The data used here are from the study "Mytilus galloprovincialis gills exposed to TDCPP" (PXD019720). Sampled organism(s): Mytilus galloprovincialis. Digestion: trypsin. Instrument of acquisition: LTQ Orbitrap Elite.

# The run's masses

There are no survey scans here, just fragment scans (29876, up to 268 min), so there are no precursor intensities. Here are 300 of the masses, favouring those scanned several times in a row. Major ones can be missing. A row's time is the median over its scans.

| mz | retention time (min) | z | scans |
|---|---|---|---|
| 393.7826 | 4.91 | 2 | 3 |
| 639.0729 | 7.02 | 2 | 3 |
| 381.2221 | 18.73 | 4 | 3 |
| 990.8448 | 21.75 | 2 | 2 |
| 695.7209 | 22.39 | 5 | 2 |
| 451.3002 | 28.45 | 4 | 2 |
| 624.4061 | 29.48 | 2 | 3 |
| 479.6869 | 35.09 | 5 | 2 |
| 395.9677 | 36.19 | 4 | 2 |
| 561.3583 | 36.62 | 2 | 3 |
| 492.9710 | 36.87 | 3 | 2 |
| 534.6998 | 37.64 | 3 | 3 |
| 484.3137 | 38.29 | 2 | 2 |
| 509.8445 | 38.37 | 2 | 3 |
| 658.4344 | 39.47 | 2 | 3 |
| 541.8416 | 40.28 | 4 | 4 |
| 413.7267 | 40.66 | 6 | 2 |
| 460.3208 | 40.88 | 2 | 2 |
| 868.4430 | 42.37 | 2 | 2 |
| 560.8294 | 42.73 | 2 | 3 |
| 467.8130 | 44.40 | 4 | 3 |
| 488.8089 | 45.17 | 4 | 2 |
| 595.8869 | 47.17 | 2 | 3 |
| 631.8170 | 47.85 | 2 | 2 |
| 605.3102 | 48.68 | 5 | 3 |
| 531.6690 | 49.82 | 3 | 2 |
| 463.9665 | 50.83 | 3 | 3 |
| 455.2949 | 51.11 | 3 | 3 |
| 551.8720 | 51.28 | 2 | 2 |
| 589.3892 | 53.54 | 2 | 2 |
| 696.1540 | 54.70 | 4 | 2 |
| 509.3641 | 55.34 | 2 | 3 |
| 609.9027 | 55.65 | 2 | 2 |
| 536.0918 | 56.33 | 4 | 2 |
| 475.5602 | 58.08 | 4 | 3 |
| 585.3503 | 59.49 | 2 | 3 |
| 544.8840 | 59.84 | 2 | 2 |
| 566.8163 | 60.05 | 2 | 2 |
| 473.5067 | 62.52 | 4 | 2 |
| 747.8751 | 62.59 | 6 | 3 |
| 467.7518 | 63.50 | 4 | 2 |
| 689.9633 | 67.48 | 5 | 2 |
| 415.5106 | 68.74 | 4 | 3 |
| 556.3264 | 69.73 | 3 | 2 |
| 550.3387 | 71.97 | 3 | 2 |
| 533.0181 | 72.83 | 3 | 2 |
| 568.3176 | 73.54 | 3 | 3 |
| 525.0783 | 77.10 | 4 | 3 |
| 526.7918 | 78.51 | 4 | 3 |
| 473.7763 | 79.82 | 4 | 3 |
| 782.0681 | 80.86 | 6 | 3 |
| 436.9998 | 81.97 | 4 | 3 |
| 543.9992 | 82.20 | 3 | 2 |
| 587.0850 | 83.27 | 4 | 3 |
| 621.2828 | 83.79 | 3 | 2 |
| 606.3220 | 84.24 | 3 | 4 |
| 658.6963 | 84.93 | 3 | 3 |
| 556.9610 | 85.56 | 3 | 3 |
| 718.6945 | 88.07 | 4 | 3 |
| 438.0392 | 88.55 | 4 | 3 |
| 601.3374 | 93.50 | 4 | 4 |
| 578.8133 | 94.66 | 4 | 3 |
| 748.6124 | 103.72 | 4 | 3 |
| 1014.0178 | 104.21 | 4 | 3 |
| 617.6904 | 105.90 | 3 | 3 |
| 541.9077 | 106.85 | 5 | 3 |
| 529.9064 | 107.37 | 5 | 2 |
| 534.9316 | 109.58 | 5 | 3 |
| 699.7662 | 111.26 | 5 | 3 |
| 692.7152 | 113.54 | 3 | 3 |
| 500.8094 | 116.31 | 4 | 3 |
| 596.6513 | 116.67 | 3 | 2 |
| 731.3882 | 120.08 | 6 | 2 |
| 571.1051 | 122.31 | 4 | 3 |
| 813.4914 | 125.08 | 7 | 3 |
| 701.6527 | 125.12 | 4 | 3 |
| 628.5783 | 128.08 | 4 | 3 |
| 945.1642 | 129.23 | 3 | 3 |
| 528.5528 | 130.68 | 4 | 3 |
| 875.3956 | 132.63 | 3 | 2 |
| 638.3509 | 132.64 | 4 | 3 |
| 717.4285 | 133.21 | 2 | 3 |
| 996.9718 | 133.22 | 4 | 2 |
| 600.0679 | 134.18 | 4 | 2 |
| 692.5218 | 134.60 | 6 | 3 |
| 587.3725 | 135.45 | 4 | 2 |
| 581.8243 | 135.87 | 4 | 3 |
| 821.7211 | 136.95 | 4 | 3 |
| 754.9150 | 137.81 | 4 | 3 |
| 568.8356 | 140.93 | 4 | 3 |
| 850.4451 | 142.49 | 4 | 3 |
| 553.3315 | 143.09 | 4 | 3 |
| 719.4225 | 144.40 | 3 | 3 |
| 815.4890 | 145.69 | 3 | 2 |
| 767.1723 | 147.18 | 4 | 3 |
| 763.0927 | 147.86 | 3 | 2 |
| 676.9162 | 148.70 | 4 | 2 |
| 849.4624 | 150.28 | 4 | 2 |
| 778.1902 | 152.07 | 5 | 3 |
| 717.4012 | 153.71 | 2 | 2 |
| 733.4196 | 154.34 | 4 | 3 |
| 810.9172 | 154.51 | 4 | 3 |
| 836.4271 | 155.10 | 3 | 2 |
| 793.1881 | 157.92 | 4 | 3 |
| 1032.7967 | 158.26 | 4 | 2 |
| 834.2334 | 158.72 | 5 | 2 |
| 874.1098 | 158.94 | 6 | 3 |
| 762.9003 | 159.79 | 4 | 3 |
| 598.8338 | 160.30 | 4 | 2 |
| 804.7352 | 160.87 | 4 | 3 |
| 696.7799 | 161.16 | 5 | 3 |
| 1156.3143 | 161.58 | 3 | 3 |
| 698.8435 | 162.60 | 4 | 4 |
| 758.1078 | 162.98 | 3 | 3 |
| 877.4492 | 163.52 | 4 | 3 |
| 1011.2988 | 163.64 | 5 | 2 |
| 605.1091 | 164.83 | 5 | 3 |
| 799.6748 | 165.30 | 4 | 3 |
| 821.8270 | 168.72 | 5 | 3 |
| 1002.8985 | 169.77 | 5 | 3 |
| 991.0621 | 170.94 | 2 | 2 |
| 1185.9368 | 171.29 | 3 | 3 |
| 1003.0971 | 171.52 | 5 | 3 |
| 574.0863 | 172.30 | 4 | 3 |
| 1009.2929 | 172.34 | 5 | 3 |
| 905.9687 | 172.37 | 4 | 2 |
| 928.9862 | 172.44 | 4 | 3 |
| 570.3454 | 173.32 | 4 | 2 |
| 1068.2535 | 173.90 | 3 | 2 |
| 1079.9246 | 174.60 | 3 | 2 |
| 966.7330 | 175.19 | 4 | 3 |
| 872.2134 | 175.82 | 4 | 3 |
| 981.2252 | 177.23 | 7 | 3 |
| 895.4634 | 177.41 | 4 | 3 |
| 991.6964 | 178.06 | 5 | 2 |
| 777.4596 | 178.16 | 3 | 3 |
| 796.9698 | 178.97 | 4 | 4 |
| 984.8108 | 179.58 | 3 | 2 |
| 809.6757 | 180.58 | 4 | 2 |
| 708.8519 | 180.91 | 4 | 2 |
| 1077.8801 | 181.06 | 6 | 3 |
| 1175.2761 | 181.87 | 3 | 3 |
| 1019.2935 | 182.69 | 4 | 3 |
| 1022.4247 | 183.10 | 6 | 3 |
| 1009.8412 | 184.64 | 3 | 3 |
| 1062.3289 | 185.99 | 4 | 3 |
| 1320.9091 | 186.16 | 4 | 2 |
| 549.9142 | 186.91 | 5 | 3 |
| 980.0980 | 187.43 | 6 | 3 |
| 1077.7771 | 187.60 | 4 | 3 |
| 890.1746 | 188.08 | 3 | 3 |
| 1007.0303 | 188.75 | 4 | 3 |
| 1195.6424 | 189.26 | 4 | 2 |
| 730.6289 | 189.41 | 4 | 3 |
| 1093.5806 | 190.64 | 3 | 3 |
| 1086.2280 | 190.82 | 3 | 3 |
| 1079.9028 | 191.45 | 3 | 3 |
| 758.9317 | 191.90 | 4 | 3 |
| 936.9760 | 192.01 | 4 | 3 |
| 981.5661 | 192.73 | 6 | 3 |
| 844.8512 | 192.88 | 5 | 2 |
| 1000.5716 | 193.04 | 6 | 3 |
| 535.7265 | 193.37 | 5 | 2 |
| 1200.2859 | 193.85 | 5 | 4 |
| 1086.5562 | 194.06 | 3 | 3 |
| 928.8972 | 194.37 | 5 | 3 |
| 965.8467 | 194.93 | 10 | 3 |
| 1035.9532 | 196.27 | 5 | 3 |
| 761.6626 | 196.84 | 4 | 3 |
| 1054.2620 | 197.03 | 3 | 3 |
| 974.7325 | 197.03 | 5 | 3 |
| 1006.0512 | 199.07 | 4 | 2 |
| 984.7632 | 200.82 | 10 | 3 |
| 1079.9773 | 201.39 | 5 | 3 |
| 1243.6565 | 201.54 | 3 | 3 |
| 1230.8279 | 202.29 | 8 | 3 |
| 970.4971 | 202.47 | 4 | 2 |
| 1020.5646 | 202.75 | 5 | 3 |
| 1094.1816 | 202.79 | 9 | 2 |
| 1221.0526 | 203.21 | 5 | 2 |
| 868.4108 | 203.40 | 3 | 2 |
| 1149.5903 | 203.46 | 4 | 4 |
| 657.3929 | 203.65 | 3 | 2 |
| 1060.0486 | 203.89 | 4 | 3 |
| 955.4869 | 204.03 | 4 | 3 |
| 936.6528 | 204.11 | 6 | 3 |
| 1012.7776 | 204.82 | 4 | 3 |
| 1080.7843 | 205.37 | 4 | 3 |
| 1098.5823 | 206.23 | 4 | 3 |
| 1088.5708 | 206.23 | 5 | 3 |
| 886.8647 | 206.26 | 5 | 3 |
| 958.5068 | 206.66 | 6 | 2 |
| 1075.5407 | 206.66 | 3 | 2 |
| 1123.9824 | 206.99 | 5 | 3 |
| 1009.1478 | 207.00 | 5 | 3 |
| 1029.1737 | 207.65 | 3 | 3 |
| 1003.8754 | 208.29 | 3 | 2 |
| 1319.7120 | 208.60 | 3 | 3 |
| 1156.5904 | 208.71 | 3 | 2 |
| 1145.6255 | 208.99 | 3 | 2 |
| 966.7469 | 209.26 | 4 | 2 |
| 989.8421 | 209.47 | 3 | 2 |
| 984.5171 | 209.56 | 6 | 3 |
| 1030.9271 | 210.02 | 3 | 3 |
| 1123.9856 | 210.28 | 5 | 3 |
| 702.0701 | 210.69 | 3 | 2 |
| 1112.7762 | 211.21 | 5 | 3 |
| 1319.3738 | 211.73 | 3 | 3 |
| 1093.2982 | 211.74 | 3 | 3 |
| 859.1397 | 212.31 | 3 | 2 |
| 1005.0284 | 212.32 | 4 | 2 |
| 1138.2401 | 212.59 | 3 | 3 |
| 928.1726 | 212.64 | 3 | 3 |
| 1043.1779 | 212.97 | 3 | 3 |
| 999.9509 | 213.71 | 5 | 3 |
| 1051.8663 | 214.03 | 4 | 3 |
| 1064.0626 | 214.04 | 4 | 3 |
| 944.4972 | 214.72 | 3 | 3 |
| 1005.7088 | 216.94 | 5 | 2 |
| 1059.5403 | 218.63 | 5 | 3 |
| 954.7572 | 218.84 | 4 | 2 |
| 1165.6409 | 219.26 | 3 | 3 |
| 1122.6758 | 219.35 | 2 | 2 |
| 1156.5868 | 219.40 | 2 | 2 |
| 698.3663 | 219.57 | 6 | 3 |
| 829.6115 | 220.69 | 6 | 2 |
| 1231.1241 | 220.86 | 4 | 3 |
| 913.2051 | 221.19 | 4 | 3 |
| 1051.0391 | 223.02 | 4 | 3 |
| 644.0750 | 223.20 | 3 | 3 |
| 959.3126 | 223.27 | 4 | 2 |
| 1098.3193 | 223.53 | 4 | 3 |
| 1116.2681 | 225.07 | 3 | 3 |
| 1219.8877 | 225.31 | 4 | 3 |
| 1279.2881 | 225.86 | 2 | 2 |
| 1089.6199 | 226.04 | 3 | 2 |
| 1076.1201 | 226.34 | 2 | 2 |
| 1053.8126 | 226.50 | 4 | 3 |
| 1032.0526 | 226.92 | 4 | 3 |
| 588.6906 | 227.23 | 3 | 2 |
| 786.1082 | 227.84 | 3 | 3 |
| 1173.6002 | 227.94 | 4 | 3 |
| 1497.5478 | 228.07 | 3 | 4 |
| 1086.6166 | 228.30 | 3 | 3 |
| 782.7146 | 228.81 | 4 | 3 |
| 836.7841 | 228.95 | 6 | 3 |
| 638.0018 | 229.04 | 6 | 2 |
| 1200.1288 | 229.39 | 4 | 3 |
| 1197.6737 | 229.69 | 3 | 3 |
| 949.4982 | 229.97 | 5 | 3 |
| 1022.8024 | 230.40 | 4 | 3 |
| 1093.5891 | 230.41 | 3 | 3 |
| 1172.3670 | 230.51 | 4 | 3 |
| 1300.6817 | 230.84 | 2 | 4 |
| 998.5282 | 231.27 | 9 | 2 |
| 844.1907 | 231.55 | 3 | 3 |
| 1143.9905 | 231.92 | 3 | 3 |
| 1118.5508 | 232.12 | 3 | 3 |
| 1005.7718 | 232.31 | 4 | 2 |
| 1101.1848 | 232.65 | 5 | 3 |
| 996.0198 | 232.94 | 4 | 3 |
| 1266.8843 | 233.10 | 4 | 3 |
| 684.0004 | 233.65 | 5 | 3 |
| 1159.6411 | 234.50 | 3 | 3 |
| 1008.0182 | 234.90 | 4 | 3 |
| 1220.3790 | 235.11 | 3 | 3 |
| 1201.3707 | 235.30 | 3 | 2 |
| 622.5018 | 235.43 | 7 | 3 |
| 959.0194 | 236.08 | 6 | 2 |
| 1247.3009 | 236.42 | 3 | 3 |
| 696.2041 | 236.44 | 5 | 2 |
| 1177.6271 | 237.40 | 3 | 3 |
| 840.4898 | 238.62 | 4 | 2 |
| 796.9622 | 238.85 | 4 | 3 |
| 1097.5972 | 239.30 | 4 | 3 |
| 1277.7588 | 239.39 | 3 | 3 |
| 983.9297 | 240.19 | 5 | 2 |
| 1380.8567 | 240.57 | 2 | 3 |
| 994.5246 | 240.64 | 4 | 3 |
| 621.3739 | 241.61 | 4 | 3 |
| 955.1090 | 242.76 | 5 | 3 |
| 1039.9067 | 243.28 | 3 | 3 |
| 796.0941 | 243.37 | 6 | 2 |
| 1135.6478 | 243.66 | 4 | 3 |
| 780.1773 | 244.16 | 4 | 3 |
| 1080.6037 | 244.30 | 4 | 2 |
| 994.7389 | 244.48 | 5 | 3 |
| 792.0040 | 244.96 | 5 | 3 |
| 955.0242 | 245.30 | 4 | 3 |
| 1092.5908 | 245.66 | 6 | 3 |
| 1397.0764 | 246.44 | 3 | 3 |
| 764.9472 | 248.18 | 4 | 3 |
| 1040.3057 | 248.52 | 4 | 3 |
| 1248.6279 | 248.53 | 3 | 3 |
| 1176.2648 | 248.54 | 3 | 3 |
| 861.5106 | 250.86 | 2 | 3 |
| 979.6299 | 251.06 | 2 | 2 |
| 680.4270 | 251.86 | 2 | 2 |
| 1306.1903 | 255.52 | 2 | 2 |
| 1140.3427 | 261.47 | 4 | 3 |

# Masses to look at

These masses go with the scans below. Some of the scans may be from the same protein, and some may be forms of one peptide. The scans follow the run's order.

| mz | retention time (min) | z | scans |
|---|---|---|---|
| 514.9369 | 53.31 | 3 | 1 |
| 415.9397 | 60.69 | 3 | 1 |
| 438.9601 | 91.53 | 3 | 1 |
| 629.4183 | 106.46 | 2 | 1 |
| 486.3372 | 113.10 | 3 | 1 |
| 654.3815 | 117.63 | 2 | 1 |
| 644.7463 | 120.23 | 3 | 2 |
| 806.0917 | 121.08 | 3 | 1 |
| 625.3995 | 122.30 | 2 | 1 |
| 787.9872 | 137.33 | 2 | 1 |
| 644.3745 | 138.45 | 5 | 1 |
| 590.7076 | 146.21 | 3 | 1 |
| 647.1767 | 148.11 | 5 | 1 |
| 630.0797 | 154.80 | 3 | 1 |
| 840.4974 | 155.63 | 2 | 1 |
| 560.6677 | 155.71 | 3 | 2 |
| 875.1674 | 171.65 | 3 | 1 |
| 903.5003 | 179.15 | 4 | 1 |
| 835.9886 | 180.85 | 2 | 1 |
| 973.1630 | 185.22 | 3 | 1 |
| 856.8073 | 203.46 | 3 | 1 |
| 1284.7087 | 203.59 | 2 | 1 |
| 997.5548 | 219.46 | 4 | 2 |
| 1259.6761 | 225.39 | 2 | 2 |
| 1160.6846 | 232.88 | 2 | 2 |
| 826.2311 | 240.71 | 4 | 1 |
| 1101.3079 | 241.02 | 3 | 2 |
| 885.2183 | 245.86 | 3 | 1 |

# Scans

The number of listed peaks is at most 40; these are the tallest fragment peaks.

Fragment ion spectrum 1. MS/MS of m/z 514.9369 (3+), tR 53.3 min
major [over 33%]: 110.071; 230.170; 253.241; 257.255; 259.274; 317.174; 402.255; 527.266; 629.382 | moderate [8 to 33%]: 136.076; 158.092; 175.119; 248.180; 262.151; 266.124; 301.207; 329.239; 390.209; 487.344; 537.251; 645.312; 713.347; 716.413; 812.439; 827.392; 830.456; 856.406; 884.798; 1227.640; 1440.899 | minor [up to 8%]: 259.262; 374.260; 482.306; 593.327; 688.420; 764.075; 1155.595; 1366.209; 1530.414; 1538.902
Sequence: (tmt)-ATLNSNWHQSR (prob. 99%)
Protein: Uncharacterized protein (MGAL_10B035596, A0A8B6G9Y3)
Peak assignments: H immonium (110.071), y1-NH3 (158.092), y1 (175.119), whole tag (230.170), y2 (262.151), b1 (301.207), a2 (374.260), y3 (390.209), b2 (402.255), a3 (487.344), y4 (527.266), b4 (629.382), a5 (688.420), y5 (713.347), b5 (716.413), b6-H2O (812.439), y6 (827.392), b6 (830.456)

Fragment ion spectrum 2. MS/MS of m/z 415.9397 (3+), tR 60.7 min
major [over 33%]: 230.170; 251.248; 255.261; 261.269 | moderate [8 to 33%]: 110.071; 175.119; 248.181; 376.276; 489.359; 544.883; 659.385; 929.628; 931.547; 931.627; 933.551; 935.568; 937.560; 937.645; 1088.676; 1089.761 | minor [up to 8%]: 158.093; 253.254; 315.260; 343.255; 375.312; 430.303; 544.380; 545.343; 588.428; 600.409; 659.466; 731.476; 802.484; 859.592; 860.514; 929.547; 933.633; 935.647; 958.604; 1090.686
Sequence: (tmt)-K(tmt)GSLNLR (prob. 70%) or (tmt)-K(tmt)GSNLLR (prob. 15%)
Another sequence also explains some of the peaks.
Protein: Uncharacterized protein (MGAL_10B035596, A0A8B6G9Y3), if the peptide is right
Peak assignments (top candidate): y1-NH3 (158.093), y1 (175.119), whole tag (230.170), y6 (659.385), b3 (731.476), b5 (958.604)

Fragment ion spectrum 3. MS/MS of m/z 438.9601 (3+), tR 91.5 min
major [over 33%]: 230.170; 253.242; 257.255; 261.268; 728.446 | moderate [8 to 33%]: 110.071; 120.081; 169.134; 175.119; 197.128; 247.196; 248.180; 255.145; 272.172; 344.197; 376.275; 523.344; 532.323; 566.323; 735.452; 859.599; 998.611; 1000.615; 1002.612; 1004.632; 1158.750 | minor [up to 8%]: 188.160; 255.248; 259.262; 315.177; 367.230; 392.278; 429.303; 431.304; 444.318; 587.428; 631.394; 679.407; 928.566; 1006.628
Sequence: (tmt)-K(tmt)PVFLPR (prob. 99%)
Protein: Paired amphipathic helix protein Sin3a (MGAL_10B093461, A0A8B6GTB7)
Peak assignments: F immonium (120.081), y1 (175.119), whole tag (230.170), y2-NH3 (255.145), y2 (272.172), int(PVF) (344.197), b3^2 (392.278), y4 (532.323), b1 (587.428), y5 (631.394), y6 (728.446)

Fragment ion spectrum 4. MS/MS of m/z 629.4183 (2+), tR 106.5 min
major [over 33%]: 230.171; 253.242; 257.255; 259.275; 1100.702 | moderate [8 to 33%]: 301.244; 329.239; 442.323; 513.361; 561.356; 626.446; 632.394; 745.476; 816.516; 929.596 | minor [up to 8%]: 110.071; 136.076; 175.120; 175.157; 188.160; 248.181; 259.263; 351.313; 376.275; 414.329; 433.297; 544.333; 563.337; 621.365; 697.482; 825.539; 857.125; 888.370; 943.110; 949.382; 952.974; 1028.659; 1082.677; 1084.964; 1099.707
Sequence: (tmt)-VIAIAQGK(tmt) (prob. 99%)
Protein: Filamin (MGAL_10B000650, A0A8B6DL76)
Peak assignments: whole tag (230.171), a1 (301.244), b1 (329.239), y1 (376.275), a2 (414.329), y2 (433.297), b2 (442.323), b3 (513.361), y3-NH3 (544.333), y3 (561.356), b4 (626.446), y4 (632.394), b5 (697.482), y5 (745.476), y6 (816.516), b6 (825.539), y7 (929.596)

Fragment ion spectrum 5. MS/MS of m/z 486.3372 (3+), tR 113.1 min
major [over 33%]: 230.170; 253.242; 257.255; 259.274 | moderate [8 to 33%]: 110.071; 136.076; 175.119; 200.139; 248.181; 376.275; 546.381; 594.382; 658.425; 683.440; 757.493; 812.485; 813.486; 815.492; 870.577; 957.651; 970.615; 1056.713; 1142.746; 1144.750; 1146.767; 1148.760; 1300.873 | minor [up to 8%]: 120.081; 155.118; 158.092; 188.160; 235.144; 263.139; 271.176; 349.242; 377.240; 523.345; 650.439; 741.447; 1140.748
Sequence: (tmt)-K(tmt)IVSAVLLR (prob. 90%)
Protein: Cilia- and flagella-associated protein 206 (MGAL_10B006720, A0A8B6GA24)
Peak assignments: y1-NH3 (158.092), y1 (175.119), whole tag (230.170), y2-NH3 (271.176), y6 (658.425), y7 (757.493), y8 (870.577), b5 (957.651), b6 (1056.713)

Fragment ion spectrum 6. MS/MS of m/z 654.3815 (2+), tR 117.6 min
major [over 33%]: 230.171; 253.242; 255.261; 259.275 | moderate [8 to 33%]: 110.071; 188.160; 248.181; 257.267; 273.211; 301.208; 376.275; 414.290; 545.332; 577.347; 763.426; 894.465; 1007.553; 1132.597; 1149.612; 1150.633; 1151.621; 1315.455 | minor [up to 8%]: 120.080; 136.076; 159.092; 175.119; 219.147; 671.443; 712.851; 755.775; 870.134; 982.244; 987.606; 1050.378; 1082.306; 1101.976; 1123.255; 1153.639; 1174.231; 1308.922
Sequence: (tmt)-ALMWSNK(tmt) (prob. 98%)
Protein: DSBA-like thioredoxin domain-containing protein (MGAL_10B016823, A0A8B6EI07)
Peak assignments: W immonium (159.092), whole tag (230.171), a1 (273.211), b1 (301.208), y1 (376.275), b2 (414.290), b3 (545.332), y3 (577.347), y4 (763.426), y5 (894.465), y6 (1007.553)

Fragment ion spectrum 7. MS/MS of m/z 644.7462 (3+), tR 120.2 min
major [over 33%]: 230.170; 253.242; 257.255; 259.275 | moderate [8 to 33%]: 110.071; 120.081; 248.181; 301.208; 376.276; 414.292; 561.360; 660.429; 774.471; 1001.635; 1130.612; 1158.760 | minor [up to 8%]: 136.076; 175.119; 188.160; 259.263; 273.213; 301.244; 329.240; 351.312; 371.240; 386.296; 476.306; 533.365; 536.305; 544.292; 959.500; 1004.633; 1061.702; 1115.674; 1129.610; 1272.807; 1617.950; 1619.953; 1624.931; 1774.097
Sequence: (tmt)-ALFVNPGGTIK(tmt)K(tmt) (prob. 99%)
Protein: Integrin alpha 6 (MGAL_10B046847, A0A8B6EP64)
Peak assignments: F immonium (120.081), whole tag (230.170), a1 (273.213), b1 (301.208), y1 (376.276), a2 (386.296), b2 (414.292), a3 (533.365), b3 (561.360), b4 (660.429), b5 (774.471), y6 (1061.702), y7 (1158.760), y8 (1272.807)

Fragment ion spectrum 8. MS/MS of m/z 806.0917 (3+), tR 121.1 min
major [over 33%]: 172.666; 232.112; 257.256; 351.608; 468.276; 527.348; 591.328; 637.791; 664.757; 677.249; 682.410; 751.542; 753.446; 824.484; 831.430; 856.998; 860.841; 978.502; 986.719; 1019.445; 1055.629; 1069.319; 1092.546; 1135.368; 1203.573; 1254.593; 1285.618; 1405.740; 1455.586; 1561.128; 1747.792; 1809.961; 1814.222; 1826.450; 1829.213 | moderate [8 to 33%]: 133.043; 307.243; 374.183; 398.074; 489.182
Sequence: (tmt)-HTLTAAIC(cam)VQNFNSQVVER (prob. 90%)
Protein: Actin-related protein 2/3 complex subunit 4 (MGAL_10B047496, A0A8B6DGJ7)
Peak assignments: C(cam) immonium (133.043), b2 (468.276), b4 (682.410), b5 (753.446), b6 (824.484), y7 (831.430), y8 (978.502), y9 (1092.546), y10-NH3 (1203.573)

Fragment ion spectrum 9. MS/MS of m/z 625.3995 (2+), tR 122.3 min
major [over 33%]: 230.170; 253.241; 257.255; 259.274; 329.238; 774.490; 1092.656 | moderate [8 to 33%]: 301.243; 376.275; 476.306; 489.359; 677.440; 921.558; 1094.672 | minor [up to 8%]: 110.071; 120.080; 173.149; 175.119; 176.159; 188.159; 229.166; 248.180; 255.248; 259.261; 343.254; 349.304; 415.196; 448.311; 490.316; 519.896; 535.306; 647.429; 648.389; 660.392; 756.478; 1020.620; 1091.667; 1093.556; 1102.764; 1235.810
Sequence: (tmt)-VFPSTLK(tmt) (prob. 99%)
Protein: DSBA-like thioredoxin domain-containing protein (MGAL_10B016823, A0A8B6EI07)
Peak assignments: F immonium (120.080), whole tag (230.170), a1 (301.243), b1 (329.238), y1 (376.275), a2 (448.311), b2 (476.306), y2 (489.359), b4 (660.392), y4 (677.440), y5-H2O (756.478), y5 (774.490), y6 (921.558)

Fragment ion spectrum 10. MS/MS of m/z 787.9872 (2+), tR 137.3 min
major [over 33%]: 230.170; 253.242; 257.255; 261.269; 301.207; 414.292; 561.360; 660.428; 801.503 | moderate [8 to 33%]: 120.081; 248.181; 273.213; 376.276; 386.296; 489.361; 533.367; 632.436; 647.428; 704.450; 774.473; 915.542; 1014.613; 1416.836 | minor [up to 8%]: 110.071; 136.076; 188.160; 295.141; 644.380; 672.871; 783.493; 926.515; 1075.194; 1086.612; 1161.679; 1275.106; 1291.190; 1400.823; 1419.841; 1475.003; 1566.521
Against scan 7, the neutral mass is about 357.26 Da lighter. The peaks in common include that scan's b1, b2, b3, b4, b5 and y1. Moved by the same mass: that scan's y6 to 704.450 (y5 here), y7 to 801.503 (y6 here), y8 to 915.542 (y7 here).
Sequence: (tmt)-ALFVNPGGTIK(tmt) (prob. 99%)
Protein: Integrin alpha 6 (MGAL_10B046847, A0A8B6EP64)
Peak assignments: F immonium (120.081), whole tag (230.170), a1 (273.213), b1 (301.207), y1 (376.276), a2 (386.296), b2 (414.292), y2 (489.361), a3 (533.367), b3 (561.360), a4 (632.436), y4 (647.428), b4 (660.428), y5 (704.450), b5 (774.473), y6-H2O (783.493), y6 (801.503), y7 (915.542), y8 (1014.613), b9 (1086.612), y9 (1161.679)

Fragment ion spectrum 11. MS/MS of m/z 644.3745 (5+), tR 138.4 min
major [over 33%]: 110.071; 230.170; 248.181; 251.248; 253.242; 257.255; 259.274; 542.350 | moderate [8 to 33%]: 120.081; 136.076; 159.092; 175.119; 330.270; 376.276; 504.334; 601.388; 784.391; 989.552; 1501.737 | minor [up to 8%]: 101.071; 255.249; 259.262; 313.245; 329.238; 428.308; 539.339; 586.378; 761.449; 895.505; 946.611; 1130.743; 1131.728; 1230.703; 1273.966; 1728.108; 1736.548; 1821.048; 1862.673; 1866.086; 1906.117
Sequence: (tmt)-VVNPHK(tmt)VEVVGGWQQILDNK(tmt)DR (prob. 90%)
Protein: Filamin (MGAL_10B000650, A0A8B6DL76)
Peak assignments: Q immonium (101.071), H immonium (110.071), W immonium (159.092), y1 (175.119), whole tag (230.170), b1 (329.238), b2 (428.308), b3 (542.350), int(K(tmt)VE) (586.378), y4 (761.449), y6 (989.552), y8 (1230.703)

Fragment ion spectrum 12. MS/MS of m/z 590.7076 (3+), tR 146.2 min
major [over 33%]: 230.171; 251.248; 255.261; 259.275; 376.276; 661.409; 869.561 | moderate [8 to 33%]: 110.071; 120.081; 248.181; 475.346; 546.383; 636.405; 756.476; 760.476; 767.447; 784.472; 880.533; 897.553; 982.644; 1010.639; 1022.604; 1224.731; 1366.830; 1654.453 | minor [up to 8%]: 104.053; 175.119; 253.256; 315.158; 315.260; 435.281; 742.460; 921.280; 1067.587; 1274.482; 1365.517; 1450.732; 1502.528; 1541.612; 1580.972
Sequence: (tmt)-RPIGMLLVDAVK(tmt) (prob. 99%)
Protein: Dynein heavy chain, axonemal (MGAL_10B071738, A0A8B6E1I1)
Peak assignments: M immonium (104.053), whole tag (230.171), y1 (376.276), y2 (475.346), y3 (546.383), b4-NH3 (636.405), y4 (661.409), y5-H2O (742.460), a5 (756.476), y5 (760.476), b5-NH3 (767.447), b5 (784.472), a6 (869.561), b6-NH3 (880.533), b6 (897.553), a7 (982.644), b7 (1010.639), b9 (1224.731), y11-H2O (1366.830)

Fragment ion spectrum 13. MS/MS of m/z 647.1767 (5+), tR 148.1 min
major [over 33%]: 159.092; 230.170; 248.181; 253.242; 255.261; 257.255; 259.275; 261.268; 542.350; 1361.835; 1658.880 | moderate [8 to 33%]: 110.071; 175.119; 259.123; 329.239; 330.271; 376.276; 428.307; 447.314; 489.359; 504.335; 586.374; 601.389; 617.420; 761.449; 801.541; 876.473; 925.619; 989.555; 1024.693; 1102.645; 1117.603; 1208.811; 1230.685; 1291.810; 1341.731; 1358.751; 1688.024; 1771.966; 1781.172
Sequence: no confident match

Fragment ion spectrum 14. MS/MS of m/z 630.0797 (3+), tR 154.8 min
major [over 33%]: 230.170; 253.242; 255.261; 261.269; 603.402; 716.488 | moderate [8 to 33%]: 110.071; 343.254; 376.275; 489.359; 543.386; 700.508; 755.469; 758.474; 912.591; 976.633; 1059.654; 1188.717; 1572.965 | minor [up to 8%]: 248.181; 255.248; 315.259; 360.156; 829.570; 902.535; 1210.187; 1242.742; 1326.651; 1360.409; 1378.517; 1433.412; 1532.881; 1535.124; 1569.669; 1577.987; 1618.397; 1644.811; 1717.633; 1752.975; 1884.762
Sequence: (tmt)-LK(tmt)PDFIINIK(tmt) (prob. 99%)
Protein: Adenylate/nucleoside-diphosphate kinase (MGAL_10B016192, A0A8B6EXD2)
Peak assignments: whole tag (230.170), a1 (315.259), b1 (343.254), int(PDF) (360.156), y1 (376.275), y2 (489.359), y3 (603.402), b2 (700.508), y4 (716.488), y5 (829.570), b4 (912.591), y6 (976.633), b5 (1059.654), y8 (1188.717)

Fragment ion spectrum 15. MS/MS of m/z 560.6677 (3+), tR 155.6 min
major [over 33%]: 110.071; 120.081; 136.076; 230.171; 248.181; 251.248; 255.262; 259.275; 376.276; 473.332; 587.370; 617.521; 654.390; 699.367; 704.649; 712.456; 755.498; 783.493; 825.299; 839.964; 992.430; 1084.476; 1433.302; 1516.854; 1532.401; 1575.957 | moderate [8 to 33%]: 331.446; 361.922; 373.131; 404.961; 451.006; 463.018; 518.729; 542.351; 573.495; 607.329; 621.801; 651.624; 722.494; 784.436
Sequence: (tmt)-VNVIGAFYPNK(tmt) (prob. 98%)
Protein: Filamin (MGAL_10B000650, A0A8B6DL76)
Peak assignments: F immonium (120.081), Y immonium (136.076), whole tag (230.171), y1 (376.276), b3 (542.351), y3 (587.370), b5 (712.456), a6 (755.498), b6 (783.493)

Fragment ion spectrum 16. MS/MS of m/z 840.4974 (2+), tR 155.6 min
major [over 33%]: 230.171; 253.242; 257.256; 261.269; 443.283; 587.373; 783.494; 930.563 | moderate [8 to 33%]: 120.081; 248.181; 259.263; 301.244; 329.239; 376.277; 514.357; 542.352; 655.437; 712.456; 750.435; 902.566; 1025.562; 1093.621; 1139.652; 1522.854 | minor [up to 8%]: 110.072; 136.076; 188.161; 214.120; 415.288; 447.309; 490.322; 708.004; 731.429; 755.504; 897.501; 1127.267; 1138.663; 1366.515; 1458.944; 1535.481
The same neutral mass as scan 15, at another charge and at about the same time. Recurring here: that scan's b3, b5, b6, y1 and y3.
Sequence: (tmt)-VNVIGAFYPNK(tmt) (prob. 99%)
Protein: Filamin (MGAL_10B000650, A0A8B6DL76)
Peak assignments: F immonium (120.081), Y immonium (136.076), int(NV) (214.120), whole tag (230.171), a1 (301.244), b1 (329.239), y1 (376.277), a2 (415.288), b2 (443.283), y2 (490.322), a3 (514.357), b3 (542.352), y3 (587.373), b4 (655.437), b5 (712.456), y4 (750.435), a6 (755.504), b6 (783.494), y5 (897.501), a7 (902.566), b7 (930.563), y7 (1025.562), b8 (1093.621)

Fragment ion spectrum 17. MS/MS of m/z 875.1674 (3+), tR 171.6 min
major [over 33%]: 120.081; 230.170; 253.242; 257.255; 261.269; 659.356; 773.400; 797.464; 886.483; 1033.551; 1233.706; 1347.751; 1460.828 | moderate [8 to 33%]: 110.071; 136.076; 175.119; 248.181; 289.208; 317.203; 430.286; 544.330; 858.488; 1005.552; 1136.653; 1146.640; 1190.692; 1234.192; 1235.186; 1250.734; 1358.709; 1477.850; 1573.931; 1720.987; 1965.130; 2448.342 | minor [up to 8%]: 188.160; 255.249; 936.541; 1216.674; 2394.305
Sequence: (tmt)-SLNDNLFILNPSLRPALQNVR (prob. 99%)
Protein: Dynein heavy chain, axonemal (MGAL_10B071738, A0A8B6E1I1)
Peak assignments: F immonium (120.081), y1 (175.119), whole tag (230.170), a1 (289.208), b1 (317.203), b2 (430.286), b3 (544.330), b4 (659.356), b5 (773.400), y7 (797.464), a6 (858.488), b6 (886.483), y8-NH3 (936.541), a7 (1005.552), b7 (1033.551), y10-NH3 (1136.653), b8 (1146.640), b20-NH3^2 (1216.674), y11-NH3 (1233.706), y11 (1250.734), y12-NH3 (1347.751), y13-NH3 (1460.828), y13 (1477.850), y14-NH3 (1573.931), y15-NH3 (1720.987), y17 (1965.130)

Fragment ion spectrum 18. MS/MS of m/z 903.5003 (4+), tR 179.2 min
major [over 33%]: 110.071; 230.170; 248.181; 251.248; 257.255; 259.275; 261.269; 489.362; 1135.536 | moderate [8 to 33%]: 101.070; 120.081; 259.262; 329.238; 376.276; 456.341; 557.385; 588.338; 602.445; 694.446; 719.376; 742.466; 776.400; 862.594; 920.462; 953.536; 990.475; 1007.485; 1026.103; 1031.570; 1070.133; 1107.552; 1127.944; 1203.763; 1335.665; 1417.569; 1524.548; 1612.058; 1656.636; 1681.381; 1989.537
Sequence: (tmt)-VMQMGSGSQISHSVEFDK(tmt)VNQFLILK(tmt) with an M+1 precursor (prob. 99%)
Protein: Aminopeptidase (MGAL_10B092216A, A0A8B6HNS1)
Peak assignments: Q immonium (101.070), H immonium (110.071), F immonium (120.081), whole tag (230.170), b1 (329.238), y1 (376.276), y2 (489.362), b3 (588.338), y3 (602.445), b4 (719.376), b5 (776.400), y5 (862.594), b7 (920.462), b8-NH3 (990.475), b8 (1007.485), y13^2 (1026.103), a9 (1107.552), b9 (1135.536), y8 (1203.763), b11 (1335.665)

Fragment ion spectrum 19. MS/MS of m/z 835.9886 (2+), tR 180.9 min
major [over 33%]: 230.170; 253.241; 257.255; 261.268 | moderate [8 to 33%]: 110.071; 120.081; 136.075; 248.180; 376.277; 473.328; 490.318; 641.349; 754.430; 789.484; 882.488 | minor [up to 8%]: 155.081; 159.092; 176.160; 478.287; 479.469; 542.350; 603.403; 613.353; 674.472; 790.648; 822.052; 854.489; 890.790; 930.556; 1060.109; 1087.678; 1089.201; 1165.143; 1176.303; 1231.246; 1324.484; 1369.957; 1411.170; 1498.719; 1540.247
Sequence: (tmt)-FTYIQWIGGK(tmt) (prob. 99%)
Protein: Coactosin-like protein (MGAL_10B065648, A0A8B6FSW2)
Peak assignments: F immonium (120.081), Y immonium (136.075), W immonium (159.092), whole tag (230.170), y1 (376.277), b2 (478.287), y3 (490.318), y4 (603.403), a3 (613.353), b3 (641.349), b4 (754.430), y5 (789.484), b5 (882.488)

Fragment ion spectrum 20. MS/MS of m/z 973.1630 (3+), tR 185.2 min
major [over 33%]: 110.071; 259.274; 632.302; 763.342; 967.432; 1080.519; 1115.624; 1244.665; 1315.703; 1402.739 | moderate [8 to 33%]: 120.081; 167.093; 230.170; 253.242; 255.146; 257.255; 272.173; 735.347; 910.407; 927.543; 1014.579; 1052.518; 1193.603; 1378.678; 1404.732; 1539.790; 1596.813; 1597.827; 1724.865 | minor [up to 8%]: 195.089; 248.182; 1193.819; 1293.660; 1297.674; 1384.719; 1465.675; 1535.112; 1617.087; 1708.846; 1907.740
Sequence: (tmt)-AC(cam)GNMFGLLQGHSAETSGGLLMALPR (prob. 99%)
Protein: Selenide, water dikinase (MGAL_10B046055, A0A8B6EP28)
Peak assignments: H immonium (110.071), F immonium (120.081), int(GH-CO) (167.093), int(GH) (195.089), whole tag (230.170), y2-NH3 (255.146), y2 (272.173), b4 (632.302), a5 (735.347), b5 (763.342), b6 (910.407), y9 (927.543), b7 (967.432), y10 (1014.579), a8 (1052.518), b8 (1080.519), y11 (1115.624), b9 (1193.603), y12 (1244.665), y13 (1315.703), b11 (1378.678), y14-H2O (1384.719), y14 (1402.739), y15 (1539.790), y16 (1596.813), y16 iso1 (1597.827), y17 (1724.865)

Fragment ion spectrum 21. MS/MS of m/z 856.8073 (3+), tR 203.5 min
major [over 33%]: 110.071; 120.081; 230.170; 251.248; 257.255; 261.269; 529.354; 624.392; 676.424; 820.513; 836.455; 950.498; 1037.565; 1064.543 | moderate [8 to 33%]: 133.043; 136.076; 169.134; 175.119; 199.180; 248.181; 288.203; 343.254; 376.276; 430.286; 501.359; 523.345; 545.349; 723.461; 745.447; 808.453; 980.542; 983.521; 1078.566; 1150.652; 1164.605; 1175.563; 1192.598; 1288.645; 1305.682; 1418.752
Sequence: (tmt)-LSVFC(cam)NNQLILGC(cam)PVTFK(tmt) (prob. 99%)
Protein: Filamin (MGAL_10B000650, A0A8B6DL76)
Peak assignments: F immonium (120.081), C(cam) immonium (133.043), whole tag (230.170), b1 (343.254), y1 (376.276), b2 (430.286), a3 (501.359), y2 (523.345), b3 (529.354), y3 (624.392), b4 (676.424), y4 (723.461), y5 (820.513), b5 (836.455), b6 (950.498), y6 (980.542), y7 (1037.565), b7 (1064.543), y8 (1150.652), a8 (1164.605), b8-NH3 (1175.563), b8 (1192.598), b9-NH3 (1288.645), b9 (1305.682)

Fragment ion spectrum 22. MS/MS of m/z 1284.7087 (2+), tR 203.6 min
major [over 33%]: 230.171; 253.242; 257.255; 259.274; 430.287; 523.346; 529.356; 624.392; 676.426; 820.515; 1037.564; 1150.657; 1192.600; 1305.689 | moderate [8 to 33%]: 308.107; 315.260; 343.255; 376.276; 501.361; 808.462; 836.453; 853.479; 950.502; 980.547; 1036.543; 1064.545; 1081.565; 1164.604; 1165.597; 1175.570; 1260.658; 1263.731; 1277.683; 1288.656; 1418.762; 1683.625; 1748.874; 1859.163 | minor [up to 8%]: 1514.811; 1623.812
The same neutral mass as scan 21, in a different charge state and at about the same time. Recurring here: that scan's b9, y1, y2, y3, y5, y6, y7 and y8.
Sequence: (tmt)-LSVFC(cam)NNQLILGC(cam)PVTFK(tmt) (prob. 99%)
Protein: Filamin (MGAL_10B000650, A0A8B6DL76)
Peak assignments: whole tag (230.171), int(FC(cam)) (308.107), a1 (315.260), b1 (343.255), y1 (376.276), b2 (430.287), a3 (501.361), y2 (523.346), b3 (529.356), y3 (624.392), b4 (676.426), a5 (808.462), y5 (820.515), b5 (836.453), b6 (950.502), y6 (980.547), a7 (1036.543), y7 (1037.564), b7 (1064.545), y8 (1150.657), a8 (1164.604), b8-NH3 (1175.570), b8 (1192.600), y9 (1263.731), a9 (1277.683), b9-NH3 (1288.656), b9 (1305.689), b10 (1418.762), b11-NH3 (1514.811)

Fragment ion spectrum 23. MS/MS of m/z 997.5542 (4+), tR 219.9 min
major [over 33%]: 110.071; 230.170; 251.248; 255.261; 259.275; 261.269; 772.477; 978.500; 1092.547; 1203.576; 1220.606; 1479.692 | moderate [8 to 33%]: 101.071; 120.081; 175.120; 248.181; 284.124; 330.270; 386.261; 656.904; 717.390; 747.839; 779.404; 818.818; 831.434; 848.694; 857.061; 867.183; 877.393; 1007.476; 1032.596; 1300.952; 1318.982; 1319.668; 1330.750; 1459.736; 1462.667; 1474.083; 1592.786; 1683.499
Relative to scan 8, this peptide measures about 1570.93 Da heavier. The peaks in common include that scan's y7, y8 and y9.
Sequence: (ac)-SATLK(tmt)PYLNAIK(tmt)HTLTAAIC(cam)VQNFNSQVVER (prob. 90%)
Protein: Actin-related protein 2/3 complex subunit 4 (MGAL_10B047496, A0A8B6DGJ7)
Peak assignments: Q immonium (101.071), H immonium (110.071), F immonium (120.081), y1 (175.120), whole tag (230.170), b3-H2O (284.124), y6 (717.390), b5 (772.477), y7 (831.434), y8 (978.500), b7 (1032.596), y9 (1092.547), y10-NH3 (1203.576), y10 (1220.606), y11 (1319.668), b10 (1330.750), y12-NH3 (1462.667), y12 (1479.692), y13 (1592.786)

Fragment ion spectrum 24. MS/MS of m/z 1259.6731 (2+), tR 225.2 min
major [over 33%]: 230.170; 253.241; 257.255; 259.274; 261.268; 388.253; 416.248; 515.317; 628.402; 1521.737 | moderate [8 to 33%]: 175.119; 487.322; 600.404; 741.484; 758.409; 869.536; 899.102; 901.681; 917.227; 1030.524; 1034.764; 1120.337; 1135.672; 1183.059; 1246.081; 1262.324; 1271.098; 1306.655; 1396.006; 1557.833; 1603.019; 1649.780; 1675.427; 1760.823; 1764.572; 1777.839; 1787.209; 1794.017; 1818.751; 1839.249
Sequence: (tmt)-WVLIQQNTFTNWVNEQLR (prob. 99%)
Protein: Filamin (MGAL_10B000650, A0A8B6DL76)
Peak assignments: y1 (175.119), whole tag (230.170), a1 (388.253), b1 (416.248), a2 (487.322), b2 (515.317), a3 (600.404), b3 (628.402), b4 (741.484), y6 (758.409), b5 (869.536), y10 (1306.655), y12 (1521.737), b11-NH3 (1557.833), y13 (1649.780), y14-NH3 (1760.823), y14 (1777.839)

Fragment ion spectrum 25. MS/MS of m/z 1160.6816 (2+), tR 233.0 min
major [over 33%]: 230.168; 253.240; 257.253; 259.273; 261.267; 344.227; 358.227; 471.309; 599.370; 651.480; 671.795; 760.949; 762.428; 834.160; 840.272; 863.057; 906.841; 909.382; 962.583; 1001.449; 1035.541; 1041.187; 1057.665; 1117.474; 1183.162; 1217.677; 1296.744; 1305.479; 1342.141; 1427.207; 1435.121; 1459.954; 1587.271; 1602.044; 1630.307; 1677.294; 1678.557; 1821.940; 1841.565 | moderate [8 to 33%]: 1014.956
Sequence: (tmt)-GALQYLC(cam)PILLVC(cam)LTK(tmt) (prob. 90%)
Protein: Importin N-terminal domain-containing protein (MGAL_10B008018, A0A8B6EVV6)
Peak assignments: whole tag (230.168), b2 (358.227), b3 (471.309), b4 (599.370), b5 (762.428), y6 (962.583), b7 (1035.541), y7-H2O (1057.665)

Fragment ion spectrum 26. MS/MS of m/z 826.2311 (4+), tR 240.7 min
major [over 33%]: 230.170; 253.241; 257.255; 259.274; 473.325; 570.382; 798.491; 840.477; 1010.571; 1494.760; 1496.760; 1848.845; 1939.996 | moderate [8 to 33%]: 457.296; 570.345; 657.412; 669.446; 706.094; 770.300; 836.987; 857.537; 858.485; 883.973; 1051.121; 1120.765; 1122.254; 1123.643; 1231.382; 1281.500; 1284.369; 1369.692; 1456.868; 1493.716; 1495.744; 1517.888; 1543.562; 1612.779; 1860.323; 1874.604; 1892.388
Sequence: (tmt)-NLLVEPDLIVDK(tmt)FYNLVNSPSPK(tmt) (prob. 90%)
Protein: Extended synaptotagmin-2 (MGAL_10B067209, A0A8B6FLN2)
Peak assignments: whole tag (230.170), b2 (457.296), y2 (473.325), b3 (570.382), y4 (657.412), b4 (669.446), b5 (798.491), y6-H2O (840.477), y6 (858.485), b7 (1010.571), b8 (1123.643)

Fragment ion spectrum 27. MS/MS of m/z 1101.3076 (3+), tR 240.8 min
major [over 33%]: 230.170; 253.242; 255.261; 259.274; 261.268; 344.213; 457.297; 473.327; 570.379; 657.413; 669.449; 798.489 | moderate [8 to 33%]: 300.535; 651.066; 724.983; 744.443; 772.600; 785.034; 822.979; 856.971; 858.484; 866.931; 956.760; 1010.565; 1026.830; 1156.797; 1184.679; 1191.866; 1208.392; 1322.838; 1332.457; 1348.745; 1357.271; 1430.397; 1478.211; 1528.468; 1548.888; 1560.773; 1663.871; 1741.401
Same neutral mass as scan 26, at another charge and at about the same time. Shared peaks include that scan's b2, b3, b4, b5, b7, y2, y4 and y6.
Sequence: (tmt)-NLLVEPDLIVDK(tmt)FYNLVNSPSPK(tmt) (prob. 99%)
Protein: Extended synaptotagmin-2 (MGAL_10B067209, A0A8B6FLN2)
Peak assignments: whole tag (230.170), b1 (344.213), b2 (457.297), y2 (473.327), b3 (570.379), y4 (657.413), b4 (669.449), y5 (744.443), b5 (798.489), y6 (858.484), b7 (1010.565), y9 (1184.679)

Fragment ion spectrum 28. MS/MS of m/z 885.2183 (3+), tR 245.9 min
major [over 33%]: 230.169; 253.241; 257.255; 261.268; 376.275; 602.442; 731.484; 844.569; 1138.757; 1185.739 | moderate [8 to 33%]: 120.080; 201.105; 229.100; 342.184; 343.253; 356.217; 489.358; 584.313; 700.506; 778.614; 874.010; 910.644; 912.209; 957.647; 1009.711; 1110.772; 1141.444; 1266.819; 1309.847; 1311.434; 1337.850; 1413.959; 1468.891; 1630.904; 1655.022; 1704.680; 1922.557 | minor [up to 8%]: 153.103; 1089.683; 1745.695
Sequence: (tmt)-LK(tmt)PIVEQAMPMLIELLK(tmt) (prob. 99%)
Protein: Importin N-terminal domain-containing protein (MGAL_10B008018, A0A8B6EVV6)
Peak assignments: int(MP-CO) (201.105), int(MP) (229.100), whole tag (230.169), int(PML) (342.184), b1 (343.253), int(LIE) (356.217), y1 (376.275), y2 (489.358), int(PMLIE) (584.313), y3 (602.442), b2 (700.506), y4 (731.484), y5 (844.569), b4 (910.644), y6 (957.647), b5 (1009.711), b6 (1138.757), y8 (1185.739), b7 (1266.819), b8 (1337.850), b9 (1468.891)

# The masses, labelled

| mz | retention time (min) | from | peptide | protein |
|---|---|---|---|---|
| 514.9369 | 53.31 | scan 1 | (tmt)-ATLNSNWHQSR | Uncharacterized protein (A0A8B6G9Y3) |
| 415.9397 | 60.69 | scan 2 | (tmt)-K(tmt)GSLNLR (uncertain) | Uncharacterized protein (A0A8B6G9Y3), if the peptide is right |
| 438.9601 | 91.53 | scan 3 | (tmt)-K(tmt)PVFLPR | Paired amphipathic helix protein Sin3a (A0A8B6GTB7) |
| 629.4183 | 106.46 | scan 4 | (tmt)-VIAIAQGK(tmt) | Filamin (A0A8B6DL76) |
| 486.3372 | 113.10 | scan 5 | (tmt)-K(tmt)IVSAVLLR | Cilia- and flagella-associated protein 206 (A0A8B6GA24) |
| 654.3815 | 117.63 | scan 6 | (tmt)-ALMWSNK(tmt) | DSBA-like thioredoxin domain-containing protein (A0A8B6EI07) |
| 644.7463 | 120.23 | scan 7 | (tmt)-ALFVNPGGTIK(tmt)K(tmt) | Integrin alpha 6 (A0A8B6EP64) |
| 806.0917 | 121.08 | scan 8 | (tmt)-HTLTAAIC(cam)VQNFNSQVVER | Actin-related protein 2/3 complex subunit 4 (A0A8B6DGJ7) |
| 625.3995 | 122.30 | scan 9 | (tmt)-VFPSTLK(tmt) | DSBA-like thioredoxin domain-containing protein (A0A8B6EI07) |
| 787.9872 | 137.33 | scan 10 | (tmt)-ALFVNPGGTIK(tmt) | Integrin alpha 6 (A0A8B6EP64) |
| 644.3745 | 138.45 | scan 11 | (tmt)-VVNPHK(tmt)VEVVGGWQQILDNK(tmt)DR | Filamin (A0A8B6DL76) |
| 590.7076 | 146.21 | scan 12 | (tmt)-RPIGMLLVDAVK(tmt) | Dynein heavy chain, axonemal (A0A8B6E1I1) |
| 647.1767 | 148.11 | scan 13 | unlabelled | - |
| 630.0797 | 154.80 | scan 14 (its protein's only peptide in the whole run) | (tmt)-LK(tmt)PDFIINIK(tmt) | Adenylate/nucleoside-diphosphate kinase (A0A8B6EXD2) (rests on one peptide) |
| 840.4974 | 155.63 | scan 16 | (tmt)-VNVIGAFYPNK(tmt) | Filamin (A0A8B6DL76) |
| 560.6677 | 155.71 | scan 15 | (tmt)-VNVIGAFYPNK(tmt) | Filamin (A0A8B6DL76) |
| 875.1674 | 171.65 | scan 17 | (tmt)-SLNDNLFILNPSLRPALQNVR | Dynein heavy chain, axonemal (A0A8B6E1I1) |
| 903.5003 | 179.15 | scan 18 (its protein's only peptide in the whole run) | (tmt)-VMQMGSGSQISHSVEFDK(tmt)VNQFLILK(tmt) with an M+1 precursor | Aminopeptidase (A0A8B6HNS1) (rests on one peptide) |
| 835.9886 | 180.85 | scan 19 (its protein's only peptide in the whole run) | (tmt)-FTYIQWIGGK(tmt) | Coactosin-like protein (A0A8B6FSW2) (rests on one peptide) |
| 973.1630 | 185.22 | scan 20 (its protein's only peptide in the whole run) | (tmt)-AC(cam)GNMFGLLQGHSAETSGGLLMALPR | Selenide, water dikinase (A0A8B6EP28) (rests on one peptide) |
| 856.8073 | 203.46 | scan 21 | (tmt)-LSVFC(cam)NNQLILGC(cam)PVTFK(tmt) | Filamin (A0A8B6DL76) |
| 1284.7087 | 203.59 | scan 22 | (tmt)-LSVFC(cam)NNQLILGC(cam)PVTFK(tmt) | Filamin (A0A8B6DL76) |
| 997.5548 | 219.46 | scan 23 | (ac)-SATLK(tmt)PYLNAIK(tmt)HTLTAAIC(cam)VQNFNSQVVER | Actin-related protein 2/3 complex subunit 4 (A0A8B6DGJ7) |
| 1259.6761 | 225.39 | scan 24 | (tmt)-WVLIQQNTFTNWVNEQLR | Filamin (A0A8B6DL76) |
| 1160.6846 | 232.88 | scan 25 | (tmt)-GALQYLC(cam)PILLVC(cam)LTK(tmt) | Importin N-terminal domain-containing protein (A0A8B6EVV6) |
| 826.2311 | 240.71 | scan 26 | (tmt)-NLLVEPDLIVDK(tmt)FYNLVNSPSPK(tmt) | Extended synaptotagmin-2 (A0A8B6FLN2) |
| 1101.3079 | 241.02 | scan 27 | (tmt)-NLLVEPDLIVDK(tmt)FYNLVNSPSPK(tmt) | Extended synaptotagmin-2 (A0A8B6FLN2) |
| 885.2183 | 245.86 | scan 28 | (tmt)-LK(tmt)PIVEQAMPMLIELLK(tmt) | Importin N-terminal domain-containing protein (A0A8B6EVV6) |

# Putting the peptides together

- Scans 4, 11, 15, 16, 21, 22 and 24: 5 peptides of Filamin (MGAL_10B000650, A0A8B6DL76). These scans cover residues 23-40, 412-429, 1633-1654, 1786-1793 and 1824-1834 of its 2050 residues.
- Scans 6 and 9: 2 peptides of DSBA-like thioredoxin domain-containing protein (MGAL_10B016823, A0A8B6EI07). These scans cover residues 66-72 and 141-147 of its 190 residues.
- Scans 7 and 10: 2 peptides of Integrin alpha 6 (MGAL_10B046847, A0A8B6EP64). These scans cover residues 524-535 of its 640 residues.
- Scans 8 and 23: 2 peptides of Actin-related protein 2/3 complex subunit 4 (MGAL_10B047496, A0A8B6DGJ7). These scans cover residues 7-37 of its 173 residues.
- Scans 12 and 17: 2 peptides of Dynein heavy chain, axonemal (MGAL_10B071738, A0A8B6E1I1). These scans cover residues 317-337 and 707-718 of its 4170 residues.
- Scans 25 and 28: 2 peptides of Importin N-terminal domain-containing protein (MGAL_10B008018, A0A8B6EVV6). These scans cover residues 320-335 and 409-425 of its 993 residues.